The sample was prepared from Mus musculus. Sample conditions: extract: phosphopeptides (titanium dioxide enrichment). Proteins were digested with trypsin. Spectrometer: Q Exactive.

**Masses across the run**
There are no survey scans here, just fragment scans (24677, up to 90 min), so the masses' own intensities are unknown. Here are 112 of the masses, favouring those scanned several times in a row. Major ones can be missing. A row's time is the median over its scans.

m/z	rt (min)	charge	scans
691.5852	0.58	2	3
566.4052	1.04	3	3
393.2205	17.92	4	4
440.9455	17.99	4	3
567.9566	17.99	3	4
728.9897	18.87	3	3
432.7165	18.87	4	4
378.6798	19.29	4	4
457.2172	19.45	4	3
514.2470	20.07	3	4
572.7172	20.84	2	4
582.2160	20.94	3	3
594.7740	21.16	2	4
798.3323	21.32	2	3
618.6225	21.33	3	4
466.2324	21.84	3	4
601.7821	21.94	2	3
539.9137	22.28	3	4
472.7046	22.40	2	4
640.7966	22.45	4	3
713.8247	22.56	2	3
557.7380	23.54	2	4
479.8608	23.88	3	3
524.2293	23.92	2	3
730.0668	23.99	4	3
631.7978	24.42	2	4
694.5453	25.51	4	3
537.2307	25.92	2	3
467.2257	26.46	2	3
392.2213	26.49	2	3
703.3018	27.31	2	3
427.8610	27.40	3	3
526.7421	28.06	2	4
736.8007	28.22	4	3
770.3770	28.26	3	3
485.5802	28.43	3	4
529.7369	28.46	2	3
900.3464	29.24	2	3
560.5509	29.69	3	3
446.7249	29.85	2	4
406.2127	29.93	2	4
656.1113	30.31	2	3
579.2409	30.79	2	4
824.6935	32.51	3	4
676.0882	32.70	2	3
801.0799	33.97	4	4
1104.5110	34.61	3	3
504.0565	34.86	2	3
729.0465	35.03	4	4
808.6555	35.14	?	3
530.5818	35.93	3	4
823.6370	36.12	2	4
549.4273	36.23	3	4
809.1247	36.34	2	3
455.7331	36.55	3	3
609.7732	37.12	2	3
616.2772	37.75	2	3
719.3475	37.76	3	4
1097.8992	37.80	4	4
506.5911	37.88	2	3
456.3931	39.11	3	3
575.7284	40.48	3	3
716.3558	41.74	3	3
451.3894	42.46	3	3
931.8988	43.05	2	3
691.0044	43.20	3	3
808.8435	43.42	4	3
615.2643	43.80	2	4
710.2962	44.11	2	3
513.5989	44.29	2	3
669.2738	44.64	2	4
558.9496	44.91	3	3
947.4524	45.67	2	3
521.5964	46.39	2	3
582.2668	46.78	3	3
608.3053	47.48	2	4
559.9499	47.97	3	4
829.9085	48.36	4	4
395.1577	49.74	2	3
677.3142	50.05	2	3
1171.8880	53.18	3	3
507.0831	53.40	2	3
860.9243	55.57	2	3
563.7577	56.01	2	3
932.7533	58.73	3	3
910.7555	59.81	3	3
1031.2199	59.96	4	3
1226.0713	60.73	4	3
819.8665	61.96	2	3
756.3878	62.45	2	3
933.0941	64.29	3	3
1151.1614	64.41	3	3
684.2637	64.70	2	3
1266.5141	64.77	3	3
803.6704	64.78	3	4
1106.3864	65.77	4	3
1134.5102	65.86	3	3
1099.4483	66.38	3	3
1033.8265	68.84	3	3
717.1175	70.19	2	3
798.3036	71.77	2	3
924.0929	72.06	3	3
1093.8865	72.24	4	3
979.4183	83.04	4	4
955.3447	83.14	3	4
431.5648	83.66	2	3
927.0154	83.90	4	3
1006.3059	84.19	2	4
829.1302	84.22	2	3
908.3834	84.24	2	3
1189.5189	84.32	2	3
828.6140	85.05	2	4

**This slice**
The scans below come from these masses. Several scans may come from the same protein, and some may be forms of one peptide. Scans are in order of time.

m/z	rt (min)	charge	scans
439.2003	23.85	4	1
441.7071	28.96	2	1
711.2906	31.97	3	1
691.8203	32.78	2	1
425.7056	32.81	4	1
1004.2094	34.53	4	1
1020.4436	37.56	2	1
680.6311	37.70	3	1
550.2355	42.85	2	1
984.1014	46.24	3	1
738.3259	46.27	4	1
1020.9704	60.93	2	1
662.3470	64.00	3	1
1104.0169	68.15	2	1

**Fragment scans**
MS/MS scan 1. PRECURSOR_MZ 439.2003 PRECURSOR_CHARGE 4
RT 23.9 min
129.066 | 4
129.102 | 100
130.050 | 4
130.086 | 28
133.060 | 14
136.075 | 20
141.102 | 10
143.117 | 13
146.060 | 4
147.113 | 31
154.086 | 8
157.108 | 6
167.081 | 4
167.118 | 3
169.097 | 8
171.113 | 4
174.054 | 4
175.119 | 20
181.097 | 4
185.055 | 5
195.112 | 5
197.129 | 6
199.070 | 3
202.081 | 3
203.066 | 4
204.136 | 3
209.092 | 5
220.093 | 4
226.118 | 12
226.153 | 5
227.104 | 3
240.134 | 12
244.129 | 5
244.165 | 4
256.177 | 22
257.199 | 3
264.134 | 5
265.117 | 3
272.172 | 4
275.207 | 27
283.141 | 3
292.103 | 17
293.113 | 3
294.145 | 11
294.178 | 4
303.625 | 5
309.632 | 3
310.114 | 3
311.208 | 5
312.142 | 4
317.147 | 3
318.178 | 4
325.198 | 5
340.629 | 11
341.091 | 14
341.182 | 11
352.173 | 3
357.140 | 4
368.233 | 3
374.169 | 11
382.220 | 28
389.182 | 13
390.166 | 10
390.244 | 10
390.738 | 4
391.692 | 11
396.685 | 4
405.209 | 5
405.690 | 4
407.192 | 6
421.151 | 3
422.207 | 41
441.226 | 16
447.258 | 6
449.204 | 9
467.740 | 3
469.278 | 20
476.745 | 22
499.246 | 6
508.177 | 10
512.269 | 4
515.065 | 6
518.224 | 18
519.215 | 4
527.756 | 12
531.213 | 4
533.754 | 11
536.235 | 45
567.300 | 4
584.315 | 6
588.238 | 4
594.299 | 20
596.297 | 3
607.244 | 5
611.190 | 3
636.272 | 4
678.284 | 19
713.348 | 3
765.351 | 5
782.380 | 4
ID: DKYEPAAVS(+79.97)EHGDKK 99%
Protein: Sodium/potassium-transporting ATPase subunit alpha-1 (Atp1a1, Q8VDN2)
Marked peaks: 147.113 y1, 275.207 y2, 447.258 y4, 584.315 y5, 244.129 b2, 407.192 b3, 536.235 b4, 317.147 b5^2+, 129.102 y1-H2O, 130.086 y1-NH3, 257.199 y2-H2O, 782.380 y7-H3PO4, 391.692 y7-H3PO4^2+, 441.226 y8-H3PO4^2+, 476.745 y9-H3PO4^2+, 512.269 y10-H3PO4^2+, 226.118 b2-H2O, 227.104 b2-NH3, 389.182 b3-H2O, 390.166 b3-NH3, 518.224 b4-H2O, 240.134 int. PAA, 310.114 int. HGD, 136.075 immonium Y

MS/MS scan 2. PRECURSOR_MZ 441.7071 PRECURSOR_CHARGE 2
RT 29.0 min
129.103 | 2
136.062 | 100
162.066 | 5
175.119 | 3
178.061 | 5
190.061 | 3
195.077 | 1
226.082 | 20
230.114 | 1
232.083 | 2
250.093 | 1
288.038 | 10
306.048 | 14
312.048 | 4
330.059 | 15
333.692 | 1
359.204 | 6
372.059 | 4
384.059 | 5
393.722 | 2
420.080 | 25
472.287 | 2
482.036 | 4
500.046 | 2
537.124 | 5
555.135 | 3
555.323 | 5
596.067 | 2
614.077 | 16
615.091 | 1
ID: TQT(+79.97)LPSR 85%; else other 15%
Protein: Serine/threonine-protein kinase BRSK1 (Brsk1, Q5RJI5)
Marked peaks: 175.119 y1, 359.204 y3, 472.287 y4, 230.114 b2, 555.323 y5-H3PO4

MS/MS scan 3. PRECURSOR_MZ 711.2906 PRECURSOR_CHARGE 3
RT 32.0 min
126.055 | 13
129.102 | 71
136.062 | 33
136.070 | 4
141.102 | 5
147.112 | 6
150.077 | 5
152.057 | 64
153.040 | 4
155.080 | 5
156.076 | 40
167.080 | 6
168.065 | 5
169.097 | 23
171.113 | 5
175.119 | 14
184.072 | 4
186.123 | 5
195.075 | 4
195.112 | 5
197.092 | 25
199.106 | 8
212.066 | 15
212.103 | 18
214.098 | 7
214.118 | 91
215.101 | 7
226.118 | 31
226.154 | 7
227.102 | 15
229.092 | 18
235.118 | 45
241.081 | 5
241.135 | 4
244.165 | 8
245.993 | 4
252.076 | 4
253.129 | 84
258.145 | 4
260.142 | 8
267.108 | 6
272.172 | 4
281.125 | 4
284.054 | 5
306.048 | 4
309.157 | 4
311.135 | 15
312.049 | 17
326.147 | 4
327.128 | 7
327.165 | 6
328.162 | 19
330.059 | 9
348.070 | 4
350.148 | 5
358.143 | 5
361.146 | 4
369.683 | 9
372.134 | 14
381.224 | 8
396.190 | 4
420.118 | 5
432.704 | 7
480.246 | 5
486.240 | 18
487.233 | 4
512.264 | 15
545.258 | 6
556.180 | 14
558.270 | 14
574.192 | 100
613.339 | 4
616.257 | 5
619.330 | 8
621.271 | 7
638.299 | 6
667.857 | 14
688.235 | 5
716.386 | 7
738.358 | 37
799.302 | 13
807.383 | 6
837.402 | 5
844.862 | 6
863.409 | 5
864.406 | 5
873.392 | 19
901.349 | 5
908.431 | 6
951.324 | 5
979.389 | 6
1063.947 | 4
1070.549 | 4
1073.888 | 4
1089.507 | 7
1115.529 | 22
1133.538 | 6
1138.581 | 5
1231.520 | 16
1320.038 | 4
ID: VNNPGGC(+57.02)SDPQTS(+79.97)PEMKPH 95%
Protein: E3 ubiquitin-protein ligase makorin-2 (Mkrn2, Q9ERV1)
Marked peaks: 156.076 y1, 253.129 y2, 381.224 y3, 512.264 y4, 738.358 y6, 369.683 y6^2+, 1231.520 y10, 616.257 y10^2+, 214.118 b2, 328.162 b3, 901.349 b9, 235.118 y2-H2O, 807.383 y7-H3PO4, 908.431 y8-H3PO4, 1133.538 y10-H3PO4, 197.092 b2-NH3, 311.135 b3-NH3, 186.123 a2, 212.103 int. PGG, 309.157 int. PQT-H2O, 326.147 int. NNP, 327.165 int. PQT, 358.143 int. PEM, 372.134 int. PGGC(+57.02), 420.118 int. GC(+57.02)SD, 486.240 int. PEMK, 574.192 int. PGGC(+57.02)SD

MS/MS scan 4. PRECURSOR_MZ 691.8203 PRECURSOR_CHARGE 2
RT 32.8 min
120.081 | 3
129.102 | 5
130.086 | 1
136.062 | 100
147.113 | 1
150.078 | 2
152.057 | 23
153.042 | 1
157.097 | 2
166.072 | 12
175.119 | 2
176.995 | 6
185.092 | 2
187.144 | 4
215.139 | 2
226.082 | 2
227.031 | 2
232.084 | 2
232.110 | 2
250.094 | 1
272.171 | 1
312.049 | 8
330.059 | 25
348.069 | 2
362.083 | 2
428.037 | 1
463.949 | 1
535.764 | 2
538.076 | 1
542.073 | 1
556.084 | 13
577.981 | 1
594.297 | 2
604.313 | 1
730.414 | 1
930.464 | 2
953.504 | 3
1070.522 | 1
ID: TLGT(+79.97)PTQSGSTPR 90%
Protein: Nucleoporin NUP35 (Nup35, Q8R4R6)
Marked peaks: 175.119 y1, 272.171 y2, 930.464 y9, 215.139 b2, 1070.522 y11-H3PO4, 535.764 y11-H3PO4^2+, 187.144 a2

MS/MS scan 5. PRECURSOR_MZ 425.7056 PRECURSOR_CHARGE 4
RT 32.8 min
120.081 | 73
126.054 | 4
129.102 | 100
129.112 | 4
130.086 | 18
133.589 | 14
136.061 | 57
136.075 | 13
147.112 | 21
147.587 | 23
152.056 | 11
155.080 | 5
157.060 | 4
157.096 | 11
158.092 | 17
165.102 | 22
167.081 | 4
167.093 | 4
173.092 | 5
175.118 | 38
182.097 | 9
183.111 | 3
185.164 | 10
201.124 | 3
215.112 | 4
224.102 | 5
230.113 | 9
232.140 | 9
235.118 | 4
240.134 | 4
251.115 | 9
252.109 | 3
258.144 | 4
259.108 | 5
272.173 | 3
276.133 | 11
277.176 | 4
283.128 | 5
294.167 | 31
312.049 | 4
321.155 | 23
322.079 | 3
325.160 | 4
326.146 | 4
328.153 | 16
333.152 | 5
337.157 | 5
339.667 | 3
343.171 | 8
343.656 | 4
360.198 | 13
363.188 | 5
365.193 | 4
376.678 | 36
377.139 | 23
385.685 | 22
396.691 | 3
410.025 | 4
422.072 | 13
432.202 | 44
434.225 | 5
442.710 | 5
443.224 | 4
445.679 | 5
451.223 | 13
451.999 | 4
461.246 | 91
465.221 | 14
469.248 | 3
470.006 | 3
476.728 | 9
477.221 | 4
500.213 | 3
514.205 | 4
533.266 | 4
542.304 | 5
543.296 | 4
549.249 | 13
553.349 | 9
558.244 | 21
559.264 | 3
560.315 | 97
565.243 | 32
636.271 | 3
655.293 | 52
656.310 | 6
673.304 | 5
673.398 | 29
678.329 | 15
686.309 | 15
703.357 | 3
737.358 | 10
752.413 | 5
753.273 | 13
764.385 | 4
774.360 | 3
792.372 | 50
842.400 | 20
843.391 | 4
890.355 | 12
ID: RHS(+79.97)SDINHLVTQGR 80%; else RHSS(+79.97)DINHLVTQGR 15%
Protein: Formin-binding protein 1-like (Fnbp1l, Q8K012)
Marked peaks for the leading candidate: 175.118 y1, 232.140 y2, 360.198 y3, 461.246 y4, 560.315 y5, 673.398 y6, 294.167 b2, 147.587 b2^2+, 890.355 b7, 445.679 b7^2+, 514.205 b8^2+, 158.092 y1-NH3, 215.112 y2-NH3, 343.171 y3-NH3, 542.304 y5-H2O, 363.188 b3-H3PO4, 182.097 b3-H3PO4^2+, 565.243 b5-H3PO4, 283.128 b5-H3PO4^2+, 678.329 b6-H3PO4, 339.667 b6-H3PO4^2+, 792.372 b7-H3PO4, 396.691 b7-H3PO4^2+, 465.221 b8-H3PO4^2+, 129.112 a1, 365.193 int. INH

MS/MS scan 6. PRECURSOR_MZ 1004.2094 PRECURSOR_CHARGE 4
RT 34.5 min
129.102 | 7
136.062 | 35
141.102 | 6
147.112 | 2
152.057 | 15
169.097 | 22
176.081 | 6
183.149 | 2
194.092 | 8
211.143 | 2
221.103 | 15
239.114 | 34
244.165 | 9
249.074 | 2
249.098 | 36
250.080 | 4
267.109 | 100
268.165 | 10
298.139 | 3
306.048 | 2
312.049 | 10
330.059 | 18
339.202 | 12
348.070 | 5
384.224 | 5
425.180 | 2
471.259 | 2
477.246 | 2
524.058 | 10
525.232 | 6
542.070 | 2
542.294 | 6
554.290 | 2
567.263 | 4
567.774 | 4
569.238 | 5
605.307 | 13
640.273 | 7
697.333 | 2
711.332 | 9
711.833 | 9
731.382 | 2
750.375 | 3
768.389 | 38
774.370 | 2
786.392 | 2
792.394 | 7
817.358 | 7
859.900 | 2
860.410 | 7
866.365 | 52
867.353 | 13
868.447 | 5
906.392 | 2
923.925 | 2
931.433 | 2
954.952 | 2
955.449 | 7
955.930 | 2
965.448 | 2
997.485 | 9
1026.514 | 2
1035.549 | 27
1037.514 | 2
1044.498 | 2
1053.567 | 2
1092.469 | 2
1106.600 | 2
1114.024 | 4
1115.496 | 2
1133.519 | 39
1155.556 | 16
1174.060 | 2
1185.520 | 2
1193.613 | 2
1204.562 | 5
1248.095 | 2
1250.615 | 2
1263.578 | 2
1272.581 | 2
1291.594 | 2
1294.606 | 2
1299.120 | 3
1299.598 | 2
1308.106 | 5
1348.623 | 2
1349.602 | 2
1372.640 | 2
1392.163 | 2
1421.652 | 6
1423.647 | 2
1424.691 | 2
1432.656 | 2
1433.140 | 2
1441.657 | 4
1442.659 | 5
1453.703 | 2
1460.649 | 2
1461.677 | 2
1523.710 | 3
ID: HEPLQPSAHHSAEPAEAGKAETSESSGSAPAVPEASAS(+79.97)PK 95%; else HEPLQPSAHHSAEPAEAGKAETSESSGSAPAVPEAS(+79.97)ASPK 5%
Protein: Methyl-CpG-binding protein 2 (Mecp2, Q9Z2D6)
Marked peaks for the leading candidate: 147.112 y1, 244.165 y2, 569.238 y5, 640.273 y6, 866.365 y8, 965.448 y9, 1133.519 y11, 567.263 y11^2+, 1204.562 y12, 1291.594 y13, 1348.623 y14, 267.109 b2, 477.246 b4, 605.307 b5, 997.485 b9, 567.774 b10^2+, 1421.652 b13, 711.332 b13^2+, 859.900 b16^2+, 923.925 b18^2+, 129.102 y1-H2O, 384.224 y4-H3PO4, 471.259 y5-H3PO4, 542.294 y6-H3PO4, 768.389 y8-H3PO4, 425.180 y8-NH3^2+, 1035.549 y11-H3PO4, 1115.496 y11-H2O, 1106.600 y12-H3PO4, 1193.613 y13-H3PO4, 1424.691 y16-H3PO4, 817.358 y17-H2O^2+, 1248.095 y27-H3PO4^2+, 249.098 b2-H2O, 1432.656 b29-NH3^2+, 239.114 a2, 141.102 int. PA-CO, 169.097 int. PA, 183.149 int. PL-CO, 211.143 int. PL, 268.165 int. PAV, 298.139 int. AEP, 339.202 int. PLQ, 554.290 int. PAEAGK, 711.833 b13^2+ isotope

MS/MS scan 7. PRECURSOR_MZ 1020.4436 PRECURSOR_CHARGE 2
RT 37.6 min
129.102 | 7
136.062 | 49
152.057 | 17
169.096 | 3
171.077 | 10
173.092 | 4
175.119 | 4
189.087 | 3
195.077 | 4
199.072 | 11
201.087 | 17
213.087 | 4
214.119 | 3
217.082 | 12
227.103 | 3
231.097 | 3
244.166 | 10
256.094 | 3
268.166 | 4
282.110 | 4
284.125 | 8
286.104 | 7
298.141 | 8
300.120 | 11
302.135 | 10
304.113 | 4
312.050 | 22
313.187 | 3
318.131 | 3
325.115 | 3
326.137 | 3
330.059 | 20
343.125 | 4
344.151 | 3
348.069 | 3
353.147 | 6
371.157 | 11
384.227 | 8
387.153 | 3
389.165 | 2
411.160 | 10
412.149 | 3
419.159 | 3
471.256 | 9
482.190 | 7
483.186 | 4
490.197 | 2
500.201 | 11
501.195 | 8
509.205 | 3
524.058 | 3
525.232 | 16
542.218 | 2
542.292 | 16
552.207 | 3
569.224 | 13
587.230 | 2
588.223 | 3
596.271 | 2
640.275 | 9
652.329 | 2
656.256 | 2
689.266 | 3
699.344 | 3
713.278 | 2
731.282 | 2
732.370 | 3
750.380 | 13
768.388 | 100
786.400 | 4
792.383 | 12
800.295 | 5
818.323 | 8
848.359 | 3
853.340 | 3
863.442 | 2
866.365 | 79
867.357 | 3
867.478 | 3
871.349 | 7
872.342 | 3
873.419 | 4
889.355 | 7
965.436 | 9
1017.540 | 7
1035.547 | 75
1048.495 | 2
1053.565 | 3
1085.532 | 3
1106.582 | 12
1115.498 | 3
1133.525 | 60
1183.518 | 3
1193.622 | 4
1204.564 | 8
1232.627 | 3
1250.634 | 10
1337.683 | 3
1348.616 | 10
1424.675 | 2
Compared with scan 6, this peptide measures about 1973.94 Da lighter. The peaks in common include that scan's y2, y6, y8, y9, y11, y12 and y14.
ID: AETSESSGSAPAVPEASAS(+79.97)PK 99%
Protein: Methyl-CpG-binding protein 2 (Mecp2, Q9Z2D6)
Marked peaks: 244.166 y2, 411.160 y3, 640.275 y6, 866.365 y8, 965.436 y9, 1133.525 y11, 1204.564 y12, 1348.616 y14, 201.087 b2, 302.135 b3, 389.165 b4, 129.102 y1-H2O, 313.187 y3-H3PO4, 384.227 y4-H3PO4, 471.256 y5-H3PO4, 552.207 y5-NH3, 542.292 y6-H3PO4, 768.388 y8-H3PO4, 848.359 y8-H2O, 1035.547 y11-H3PO4, 1106.582 y12-H3PO4, 1193.622 y13-H3PO4, 1250.634 y14-H3PO4, 1337.683 y15-H3PO4, 284.125 b3-H2O, 371.157 b4-H2O, 500.201 b5-H2O, 587.230 b6-H2O, 731.282 b8-H2O, 818.323 b9-H2O, 889.355 b10-H2O, 173.092 a2, 169.096 int. AP, 171.077 int. TS-H2O, 189.087 int. TS, 199.072 int. SE-H2O, 213.087 int. ET-H2O, 217.082 int. SE, 227.103 int. PE, 231.097 int. ET, 268.166 int. PAV, 286.104 int. SES-H2O, 298.141 int. PEA, 300.120 int. ETS-H2O, 304.113 int. SES, 318.131 int. ETS

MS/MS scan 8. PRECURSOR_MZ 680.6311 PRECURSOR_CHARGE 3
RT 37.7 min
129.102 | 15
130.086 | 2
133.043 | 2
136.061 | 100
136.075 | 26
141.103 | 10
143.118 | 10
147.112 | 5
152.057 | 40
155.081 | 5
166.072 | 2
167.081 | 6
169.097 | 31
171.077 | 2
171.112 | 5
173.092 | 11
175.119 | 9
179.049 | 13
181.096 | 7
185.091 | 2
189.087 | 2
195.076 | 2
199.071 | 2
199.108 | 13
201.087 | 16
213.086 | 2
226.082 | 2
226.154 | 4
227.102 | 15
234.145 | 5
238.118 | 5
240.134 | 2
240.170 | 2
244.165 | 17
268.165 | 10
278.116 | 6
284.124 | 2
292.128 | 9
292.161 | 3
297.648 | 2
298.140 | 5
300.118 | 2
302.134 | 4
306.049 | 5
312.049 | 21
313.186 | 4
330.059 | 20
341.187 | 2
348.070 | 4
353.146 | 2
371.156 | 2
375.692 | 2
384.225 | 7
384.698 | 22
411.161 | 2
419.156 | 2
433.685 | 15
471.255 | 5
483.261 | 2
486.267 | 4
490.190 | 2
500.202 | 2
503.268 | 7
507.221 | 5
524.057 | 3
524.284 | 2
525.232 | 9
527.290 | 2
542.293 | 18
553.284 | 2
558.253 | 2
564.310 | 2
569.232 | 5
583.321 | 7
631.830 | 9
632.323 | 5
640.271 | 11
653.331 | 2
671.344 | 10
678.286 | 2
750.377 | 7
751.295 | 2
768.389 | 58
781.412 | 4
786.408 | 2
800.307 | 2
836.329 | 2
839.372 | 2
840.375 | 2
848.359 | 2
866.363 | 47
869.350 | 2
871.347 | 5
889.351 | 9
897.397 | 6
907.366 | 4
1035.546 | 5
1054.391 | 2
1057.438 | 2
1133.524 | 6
Same neutral mass as scan 7, in a different charge state and at about the same time. The peaks in common include that scan's b2, b3, y2, y3, y6, y8 and y11.
ID: AETSESSGSAPAVPEASAS(+79.97)PK 99%
Protein: Methyl-CpG-binding protein 2 (Mecp2, Q9Z2D6)
Marked peaks: 147.112 y1, 244.165 y2, 411.161 y3, 569.232 y5, 640.271 y6, 866.363 y8, 433.685 y8^2+, 1133.524 y11, 201.087 b2, 302.134 b3, 836.329 b9, 907.366 b10, 129.102 y1-H2O, 130.086 y1-NH3, 226.154 y2-H2O, 313.186 y3-H3PO4, 384.225 y4-H3PO4, 471.255 y5-H3PO4, 542.293 y6-H3PO4, 671.344 y7-H3PO4, 751.295 y7-H2O, 768.389 y8-H3PO4, 848.359 y8-H2O, 384.698 y8-H3PO4^2+, 1035.546 y11-H3PO4, 558.253 y11-H2O^2+, 284.124 b3-H2O, 371.156 b4-H2O, 500.202 b5-H2O, 889.351 b10-H2O, 1057.438 b12-H2O, 173.092 a2, 240.134 int. APA, 268.165 int. PAV, 298.140 int. PEA

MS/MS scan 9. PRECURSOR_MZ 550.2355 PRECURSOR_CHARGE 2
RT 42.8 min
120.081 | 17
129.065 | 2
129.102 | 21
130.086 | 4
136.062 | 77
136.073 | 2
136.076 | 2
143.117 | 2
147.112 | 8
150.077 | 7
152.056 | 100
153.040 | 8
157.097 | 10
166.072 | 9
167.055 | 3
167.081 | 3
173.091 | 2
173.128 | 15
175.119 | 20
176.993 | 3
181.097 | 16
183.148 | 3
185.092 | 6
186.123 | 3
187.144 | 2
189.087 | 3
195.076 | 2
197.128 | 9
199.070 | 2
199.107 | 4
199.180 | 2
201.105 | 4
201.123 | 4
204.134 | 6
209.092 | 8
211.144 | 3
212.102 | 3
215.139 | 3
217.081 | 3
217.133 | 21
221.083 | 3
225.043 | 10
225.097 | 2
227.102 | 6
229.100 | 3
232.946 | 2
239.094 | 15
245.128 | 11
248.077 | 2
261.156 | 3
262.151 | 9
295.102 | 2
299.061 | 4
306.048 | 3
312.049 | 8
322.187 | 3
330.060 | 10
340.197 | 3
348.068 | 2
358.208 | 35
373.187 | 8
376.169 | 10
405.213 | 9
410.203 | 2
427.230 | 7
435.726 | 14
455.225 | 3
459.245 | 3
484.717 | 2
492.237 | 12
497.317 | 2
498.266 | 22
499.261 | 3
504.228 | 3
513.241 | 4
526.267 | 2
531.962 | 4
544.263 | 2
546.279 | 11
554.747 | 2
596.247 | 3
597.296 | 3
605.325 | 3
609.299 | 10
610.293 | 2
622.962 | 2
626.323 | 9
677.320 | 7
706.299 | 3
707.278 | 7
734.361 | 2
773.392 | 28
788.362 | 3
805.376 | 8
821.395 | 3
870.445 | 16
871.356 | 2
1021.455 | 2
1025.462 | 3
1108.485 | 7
ID: MPFQAS(+79.97)PGGK 99%
Protein: Methyl-CpG-binding protein 2 (Mecp2, Q9Z2D6)
Marked peaks: 147.112 y1, 204.134 y2, 261.156 y3, 358.208 y4, 596.247 y6, 484.717 y9^2+, 229.100 b2, 376.169 b3, 504.228 b4, 129.102 y1-H2O, 130.086 y1-NH3, 186.123 y2-H2O, 340.197 y4-H2O, 427.230 y5-H3PO4, 498.266 y6-H3PO4, 626.323 y7-H3PO4, 706.299 y7-H2O, 707.278 y7-NH3, 773.392 y8-H3PO4, 870.445 y9-H3PO4, 435.726 y9-H3PO4^2+, 201.105 a2, 212.102 int. PGG, 373.187 int. PFQ, 120.081 immonium F

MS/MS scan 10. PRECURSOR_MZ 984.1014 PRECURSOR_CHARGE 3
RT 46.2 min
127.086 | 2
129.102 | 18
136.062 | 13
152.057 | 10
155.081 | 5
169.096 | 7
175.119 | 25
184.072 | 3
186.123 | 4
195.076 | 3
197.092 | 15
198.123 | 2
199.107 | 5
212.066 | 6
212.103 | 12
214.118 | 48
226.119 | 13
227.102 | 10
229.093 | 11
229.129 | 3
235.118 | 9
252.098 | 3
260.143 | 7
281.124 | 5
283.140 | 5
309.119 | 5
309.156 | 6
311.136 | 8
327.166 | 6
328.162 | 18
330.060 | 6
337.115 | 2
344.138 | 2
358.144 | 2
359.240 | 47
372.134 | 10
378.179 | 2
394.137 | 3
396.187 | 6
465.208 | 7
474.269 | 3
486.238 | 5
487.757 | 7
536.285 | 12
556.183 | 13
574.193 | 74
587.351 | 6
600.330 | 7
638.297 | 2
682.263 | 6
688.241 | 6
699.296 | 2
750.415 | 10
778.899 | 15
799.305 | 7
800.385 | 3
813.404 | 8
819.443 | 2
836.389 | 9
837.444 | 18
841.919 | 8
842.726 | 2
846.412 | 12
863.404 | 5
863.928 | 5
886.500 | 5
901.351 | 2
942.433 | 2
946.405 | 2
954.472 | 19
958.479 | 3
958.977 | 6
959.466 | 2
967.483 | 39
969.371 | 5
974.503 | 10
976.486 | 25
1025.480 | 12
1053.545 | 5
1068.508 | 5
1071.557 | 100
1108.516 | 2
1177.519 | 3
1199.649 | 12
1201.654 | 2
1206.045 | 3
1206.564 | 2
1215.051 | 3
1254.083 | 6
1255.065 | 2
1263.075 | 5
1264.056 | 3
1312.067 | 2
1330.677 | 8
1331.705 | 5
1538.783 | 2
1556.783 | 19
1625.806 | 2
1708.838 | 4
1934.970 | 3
Compared with scan 3, this peptide measures about 818.43 Da heavier. Recurring here: that scan's b2, b3 and b9. Shifted by that mass: scan 3's y1 to 974.503 (y8 here), y2 to 1071.557 (y9 here), y3 to 1199.649 (y10 here), y4 to 1330.677 (y11 here), y6 to 1556.783 (y13 here).
ID: VNNPGGC(+57.02)SDPQTS(+79.97)PEMKPHSYLDAIR 99%
Protein: E3 ubiquitin-protein ligase makorin-2 (Mkrn2, Q9ERV1)
Marked peaks: 175.119 y1, 359.240 y3, 474.269 y4, 587.351 y5, 750.415 y6, 837.444 y7, 974.503 y8, 487.757 y8^2+, 1071.557 y9, 536.285 y9^2+, 1199.649 y10, 600.330 y10^2+, 1330.677 y11, 1556.783 y13, 778.899 y13^2+, 1025.480 y17^2+, 1312.067 y23^2+, 214.118 b2, 328.162 b3, 699.296 b7, 901.351 b9, 819.443 y7-H2O, 1053.545 y9-H2O, 1538.783 y13-H2O, 1625.806 y14-H3PO4, 813.404 y14-H3PO4^2+, 863.928 y15-H3PO4^2+, 976.486 y17-H3PO4^2+, 1263.075 y23-H3PO4^2+, 197.092 b2-NH3, 311.136 b3-NH3, 465.208 b5-NH3, 682.263 b7-NH3, 186.123 a2, 127.086 int. PG-CO, 155.081 int. PG, 198.123 int. PQ-CO, 199.107 int. PE-CO, 212.103 int. NP, 226.119 int. PQ, 227.102 int. PE, 229.093 int. NN, 235.118 int. PH, 260.143 int. MK, 309.156 int. PQT-H2O, 327.166 int. PQT, 358.144 int. PEM, 372.134 int. PGGC(+57.02), 486.238 int. PEMK, 574.193 int. PGGC(+57.02)SD

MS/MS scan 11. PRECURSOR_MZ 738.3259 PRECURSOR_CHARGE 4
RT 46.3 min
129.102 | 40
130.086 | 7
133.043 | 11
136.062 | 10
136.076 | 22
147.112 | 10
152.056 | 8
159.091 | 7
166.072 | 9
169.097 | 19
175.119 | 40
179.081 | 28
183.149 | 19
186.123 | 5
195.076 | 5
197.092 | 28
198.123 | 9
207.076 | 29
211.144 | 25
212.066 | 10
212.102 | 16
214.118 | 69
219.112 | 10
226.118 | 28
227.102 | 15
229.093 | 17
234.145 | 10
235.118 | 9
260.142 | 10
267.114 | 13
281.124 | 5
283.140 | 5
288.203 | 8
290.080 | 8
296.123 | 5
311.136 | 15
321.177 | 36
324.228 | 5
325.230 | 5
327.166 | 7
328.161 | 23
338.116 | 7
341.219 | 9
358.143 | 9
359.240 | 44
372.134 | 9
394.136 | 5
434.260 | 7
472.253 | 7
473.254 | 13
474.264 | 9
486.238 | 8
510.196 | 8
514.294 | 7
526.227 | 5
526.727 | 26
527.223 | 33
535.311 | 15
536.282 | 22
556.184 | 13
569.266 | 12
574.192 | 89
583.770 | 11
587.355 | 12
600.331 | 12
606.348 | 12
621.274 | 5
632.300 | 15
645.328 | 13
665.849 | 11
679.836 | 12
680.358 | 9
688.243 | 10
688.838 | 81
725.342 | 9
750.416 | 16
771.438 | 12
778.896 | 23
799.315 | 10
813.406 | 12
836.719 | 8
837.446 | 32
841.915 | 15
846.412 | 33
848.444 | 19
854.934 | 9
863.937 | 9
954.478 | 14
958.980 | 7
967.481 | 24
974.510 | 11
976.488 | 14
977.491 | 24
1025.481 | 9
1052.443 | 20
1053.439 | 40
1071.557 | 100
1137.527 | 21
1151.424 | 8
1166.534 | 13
The same neutral mass as scan 10, at another charge and at about the same time. Shared peaks include scan 10's y6, y7, y8, y9, y9^2+, y10^2+, y13^2+ and y17^2+.
ID: VNNPGGC(+57.02)SDPQTS(+79.97)PEMKPHSYLDAIR 98%
Protein: E3 ubiquitin-protein ligase makorin-2 (Mkrn2, Q9ERV1)
Marked peaks: 175.119 y1, 288.203 y2, 359.240 y3, 474.264 y4, 587.355 y5, 750.416 y6, 837.446 y7, 974.510 y8, 1071.557 y9, 536.282 y9^2+, 600.331 y10^2+, 665.849 y11^2+, 778.896 y13^2+, 1025.481 y17^2+, 214.118 b2, 328.161 b3, 813.406 y14-H3PO4^2+, 863.937 y15-H3PO4^2+, 976.488 y17-H3PO4^2+, 197.092 b2-NH3, 311.136 b3-NH3, 186.123 a2, 212.102 int. PGG, 327.166 int. PQT, 358.143 int. PEM, 372.134 int. PGGC(+57.02), 486.238 int. PEMK, 574.192 int. PGGC(+57.02)SD, 133.043 immonium C(cam), 136.076 immonium Y

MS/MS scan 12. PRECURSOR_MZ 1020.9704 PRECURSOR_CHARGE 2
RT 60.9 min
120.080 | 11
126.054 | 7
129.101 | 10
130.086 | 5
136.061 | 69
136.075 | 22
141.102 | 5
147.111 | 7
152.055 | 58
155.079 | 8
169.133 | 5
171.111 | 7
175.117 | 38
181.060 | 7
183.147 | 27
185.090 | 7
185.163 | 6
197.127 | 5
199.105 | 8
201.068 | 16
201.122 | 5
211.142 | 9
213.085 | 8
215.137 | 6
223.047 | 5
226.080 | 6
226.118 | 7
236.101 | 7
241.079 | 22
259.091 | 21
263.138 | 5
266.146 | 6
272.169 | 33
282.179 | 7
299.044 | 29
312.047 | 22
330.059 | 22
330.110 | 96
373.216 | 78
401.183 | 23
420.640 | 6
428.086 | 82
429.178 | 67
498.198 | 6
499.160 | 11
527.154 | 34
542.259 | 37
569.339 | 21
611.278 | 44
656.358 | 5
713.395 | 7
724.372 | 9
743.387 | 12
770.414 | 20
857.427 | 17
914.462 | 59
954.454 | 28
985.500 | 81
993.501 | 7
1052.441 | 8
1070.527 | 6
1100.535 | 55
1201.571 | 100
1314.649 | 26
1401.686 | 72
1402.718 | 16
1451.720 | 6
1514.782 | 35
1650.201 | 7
ID: S(+79.97)MEVLSITDAGSGGSPVPTR 99%
Protein: Serine/threonine-protein kinase BRSK1 (Brsk1, Q5RJI5)
Marked peaks: 175.117 y1, 373.216 y3, 569.339 y5, 713.395 y7, 770.414 y8, 914.462 y10, 985.500 y11, 1100.535 y12, 1201.571 y13, 1314.649 y14, 1401.686 y15, 1514.782 y16, 299.044 b2, 428.086 b3, 527.154 b4, 201.068 b2-H3PO4, 330.110 b3-H3PO4, 429.178 b4-H3PO4, 542.259 b5-H3PO4, 499.160 a4, 169.133 int. PV-CO, 171.111 int. PT-CO, 185.090 int. SP, 197.127 int. PV, 199.105 int. PT, 201.122 int. LS, 215.137 int. IT

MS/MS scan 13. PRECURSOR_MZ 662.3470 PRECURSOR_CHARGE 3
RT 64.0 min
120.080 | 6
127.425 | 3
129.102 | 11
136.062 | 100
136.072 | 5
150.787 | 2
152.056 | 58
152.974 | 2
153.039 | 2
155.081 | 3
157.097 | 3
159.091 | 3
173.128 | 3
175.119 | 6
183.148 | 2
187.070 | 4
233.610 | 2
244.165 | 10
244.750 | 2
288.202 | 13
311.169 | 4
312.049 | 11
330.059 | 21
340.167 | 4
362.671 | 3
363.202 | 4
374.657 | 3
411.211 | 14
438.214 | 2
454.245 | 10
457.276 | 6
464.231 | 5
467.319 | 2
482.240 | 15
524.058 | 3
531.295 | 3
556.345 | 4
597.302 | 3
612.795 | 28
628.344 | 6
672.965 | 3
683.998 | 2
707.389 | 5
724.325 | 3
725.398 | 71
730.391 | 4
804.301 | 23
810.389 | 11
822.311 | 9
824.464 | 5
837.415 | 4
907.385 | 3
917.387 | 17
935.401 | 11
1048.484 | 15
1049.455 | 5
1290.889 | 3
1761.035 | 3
ID: RNS(+79.97)APESILLVPPTWPK 99%
Protein: Nuclear factor of activated T-cells, cytoplasmic 2 (Nfatc2, Q60591)
Marked peaks: 244.165 y2, 531.295 y4, 628.344 y5, 725.398 y6, 363.202 y6^2+, 824.464 y7, 822.311 b7, 935.401 b8, 1048.484 b9, 129.102 y1-H2O, 707.389 y6-H2O, 340.167 b3-H3PO4, 411.211 b4-H3PO4, 804.301 b7-H2O, 362.671 b7-H3PO4^2+, 837.415 b8-H3PO4, 917.387 b8-H2O, 482.240 int. PPTW, 159.091 immonium W

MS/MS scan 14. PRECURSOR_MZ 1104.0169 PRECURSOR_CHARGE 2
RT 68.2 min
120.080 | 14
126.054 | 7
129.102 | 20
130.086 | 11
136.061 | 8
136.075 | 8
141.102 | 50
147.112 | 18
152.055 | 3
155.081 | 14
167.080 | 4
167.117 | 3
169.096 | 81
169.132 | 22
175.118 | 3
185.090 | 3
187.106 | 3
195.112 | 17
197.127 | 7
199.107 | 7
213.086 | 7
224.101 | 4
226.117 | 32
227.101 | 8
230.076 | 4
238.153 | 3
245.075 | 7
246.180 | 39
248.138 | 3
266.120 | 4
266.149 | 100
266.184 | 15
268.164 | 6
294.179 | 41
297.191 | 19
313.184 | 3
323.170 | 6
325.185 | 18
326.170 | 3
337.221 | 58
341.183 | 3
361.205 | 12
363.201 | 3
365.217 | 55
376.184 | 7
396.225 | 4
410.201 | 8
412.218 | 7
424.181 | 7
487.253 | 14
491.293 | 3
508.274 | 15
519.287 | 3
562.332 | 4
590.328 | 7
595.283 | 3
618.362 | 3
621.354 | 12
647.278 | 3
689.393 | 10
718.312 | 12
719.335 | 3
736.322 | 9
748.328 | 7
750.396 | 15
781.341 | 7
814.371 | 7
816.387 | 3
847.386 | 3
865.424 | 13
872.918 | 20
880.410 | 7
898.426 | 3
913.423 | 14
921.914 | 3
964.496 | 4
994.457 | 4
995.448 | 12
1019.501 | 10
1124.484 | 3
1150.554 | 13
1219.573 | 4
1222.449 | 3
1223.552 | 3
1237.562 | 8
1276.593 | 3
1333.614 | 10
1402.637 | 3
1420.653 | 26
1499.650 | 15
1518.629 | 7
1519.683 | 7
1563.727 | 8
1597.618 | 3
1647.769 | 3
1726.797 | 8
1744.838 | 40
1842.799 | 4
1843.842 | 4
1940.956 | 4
ID: APPVPGAVSGGS(+79.97)GEVDELFDVK 55%; else APPVPGAVS(+79.97)GGSGEVDELFDVK 40%
Protein: Coatomer subunit epsilon (Cope, O89079)
Marked peaks for the leading candidate: 147.112 y1, 246.180 y2, 361.205 y3, 508.274 y4, 621.354 y5, 750.396 y6, 865.424 y7, 964.496 y8, 1150.554 y10, 1518.629 y14, 1842.799 y18, 921.914 y18^2+, 169.096 b2, 266.149 b3, 365.217 b4, 519.287 b6, 590.328 b7, 689.393 b8, 129.102 y1-H2O, 130.086 y1-NH3, 1219.573 y11-H3PO4, 1276.593 y12-H3PO4, 1333.614 y13-H3PO4, 1420.653 y14-H3PO4, 1647.769 y17-H3PO4, 1744.838 y18-H3PO4, 872.918 y18-H3PO4^2+, 1940.956 y20-H3PO4, 1019.501 y21-H3PO4^2+, 248.138 b3-H2O, 141.102 a2, 238.153 a3, 337.221 a4, 491.293 a6, 562.332 a7, 155.081 int. PG, 167.117 int. PP-CO, 169.132 int. PV-CO, 187.106 int. VS, 195.112 int. PP, 197.127 int. PV, 226.117 int. PGA, 245.075 int. DE, 294.179 int. PPV, 325.185 int. VPGA, 376.184 int. LFD, 412.218 int. PGAVS, 120.080 immonium F

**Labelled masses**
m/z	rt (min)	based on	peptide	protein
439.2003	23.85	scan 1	DKYEPAAVS(+79.97)EHGDKK	Atp1a1
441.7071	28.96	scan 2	TQT(+79.97)LPSR	Brsk1
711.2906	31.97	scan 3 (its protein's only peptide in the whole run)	VNNPGGC(+57.02)SDPQTS(+79.97)PEMKPH	Mkrn2 (rests on one peptide)
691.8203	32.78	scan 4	TLGT(+79.97)PTQSGSTPR	Nup35
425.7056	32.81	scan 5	RHS(+79.97)SDINHLVTQGR (site uncertain)	Fnbp1l
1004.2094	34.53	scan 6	HEPLQPSAHHSAEPAEAGKAETSESSGSAPAVPEASAS(+79.97)PK (site uncertain)	Mecp2
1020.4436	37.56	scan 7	AETSESSGSAPAVPEASAS(+79.97)PK	Mecp2
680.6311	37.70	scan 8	AETSESSGSAPAVPEASAS(+79.97)PK	Mecp2
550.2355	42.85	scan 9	MPFQAS(+79.97)PGGK	Mecp2
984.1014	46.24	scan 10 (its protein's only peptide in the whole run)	VNNPGGC(+57.02)SDPQTS(+79.97)PEMKPHSYLDAIR	Mkrn2 (rests on one peptide)
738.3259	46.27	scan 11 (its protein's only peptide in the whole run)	VNNPGGC(+57.02)SDPQTS(+79.97)PEMKPHSYLDAIR	Mkrn2 (rests on one peptide)
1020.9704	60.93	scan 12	S(+79.97)MEVLSITDAGSGGSPVPTR	Brsk1
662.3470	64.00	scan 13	RNS(+79.97)APESILLVPPTWPK	Nfatc2
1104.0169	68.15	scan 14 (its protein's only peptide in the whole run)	APPVPGAVSGGS(+79.97)GEVDELFDVK (site uncertain)	Cope (rests on one peptide)

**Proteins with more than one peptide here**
- Scans 2 and 12: 2 peptides of Serine/threonine-protein kinase BRSK1 (Brsk1, Q5RJI5). These scans cover residues 399-418 and 475-481 of its 778 residues.
- Scans 3, 10 and 11: 2 peptides of E3 ubiquitin-protein ligase makorin-2 (Mkrn2, Q9ERV1). These scans cover residues 127-152 of its 416 residues.
- Scans 6, 7, 8 and 9: 3 peptides of Methyl-CpG-binding protein 2 (Mecp2, Q9Z2D6). These scans cover residues 43-82 and 224-233 of its 484 residues.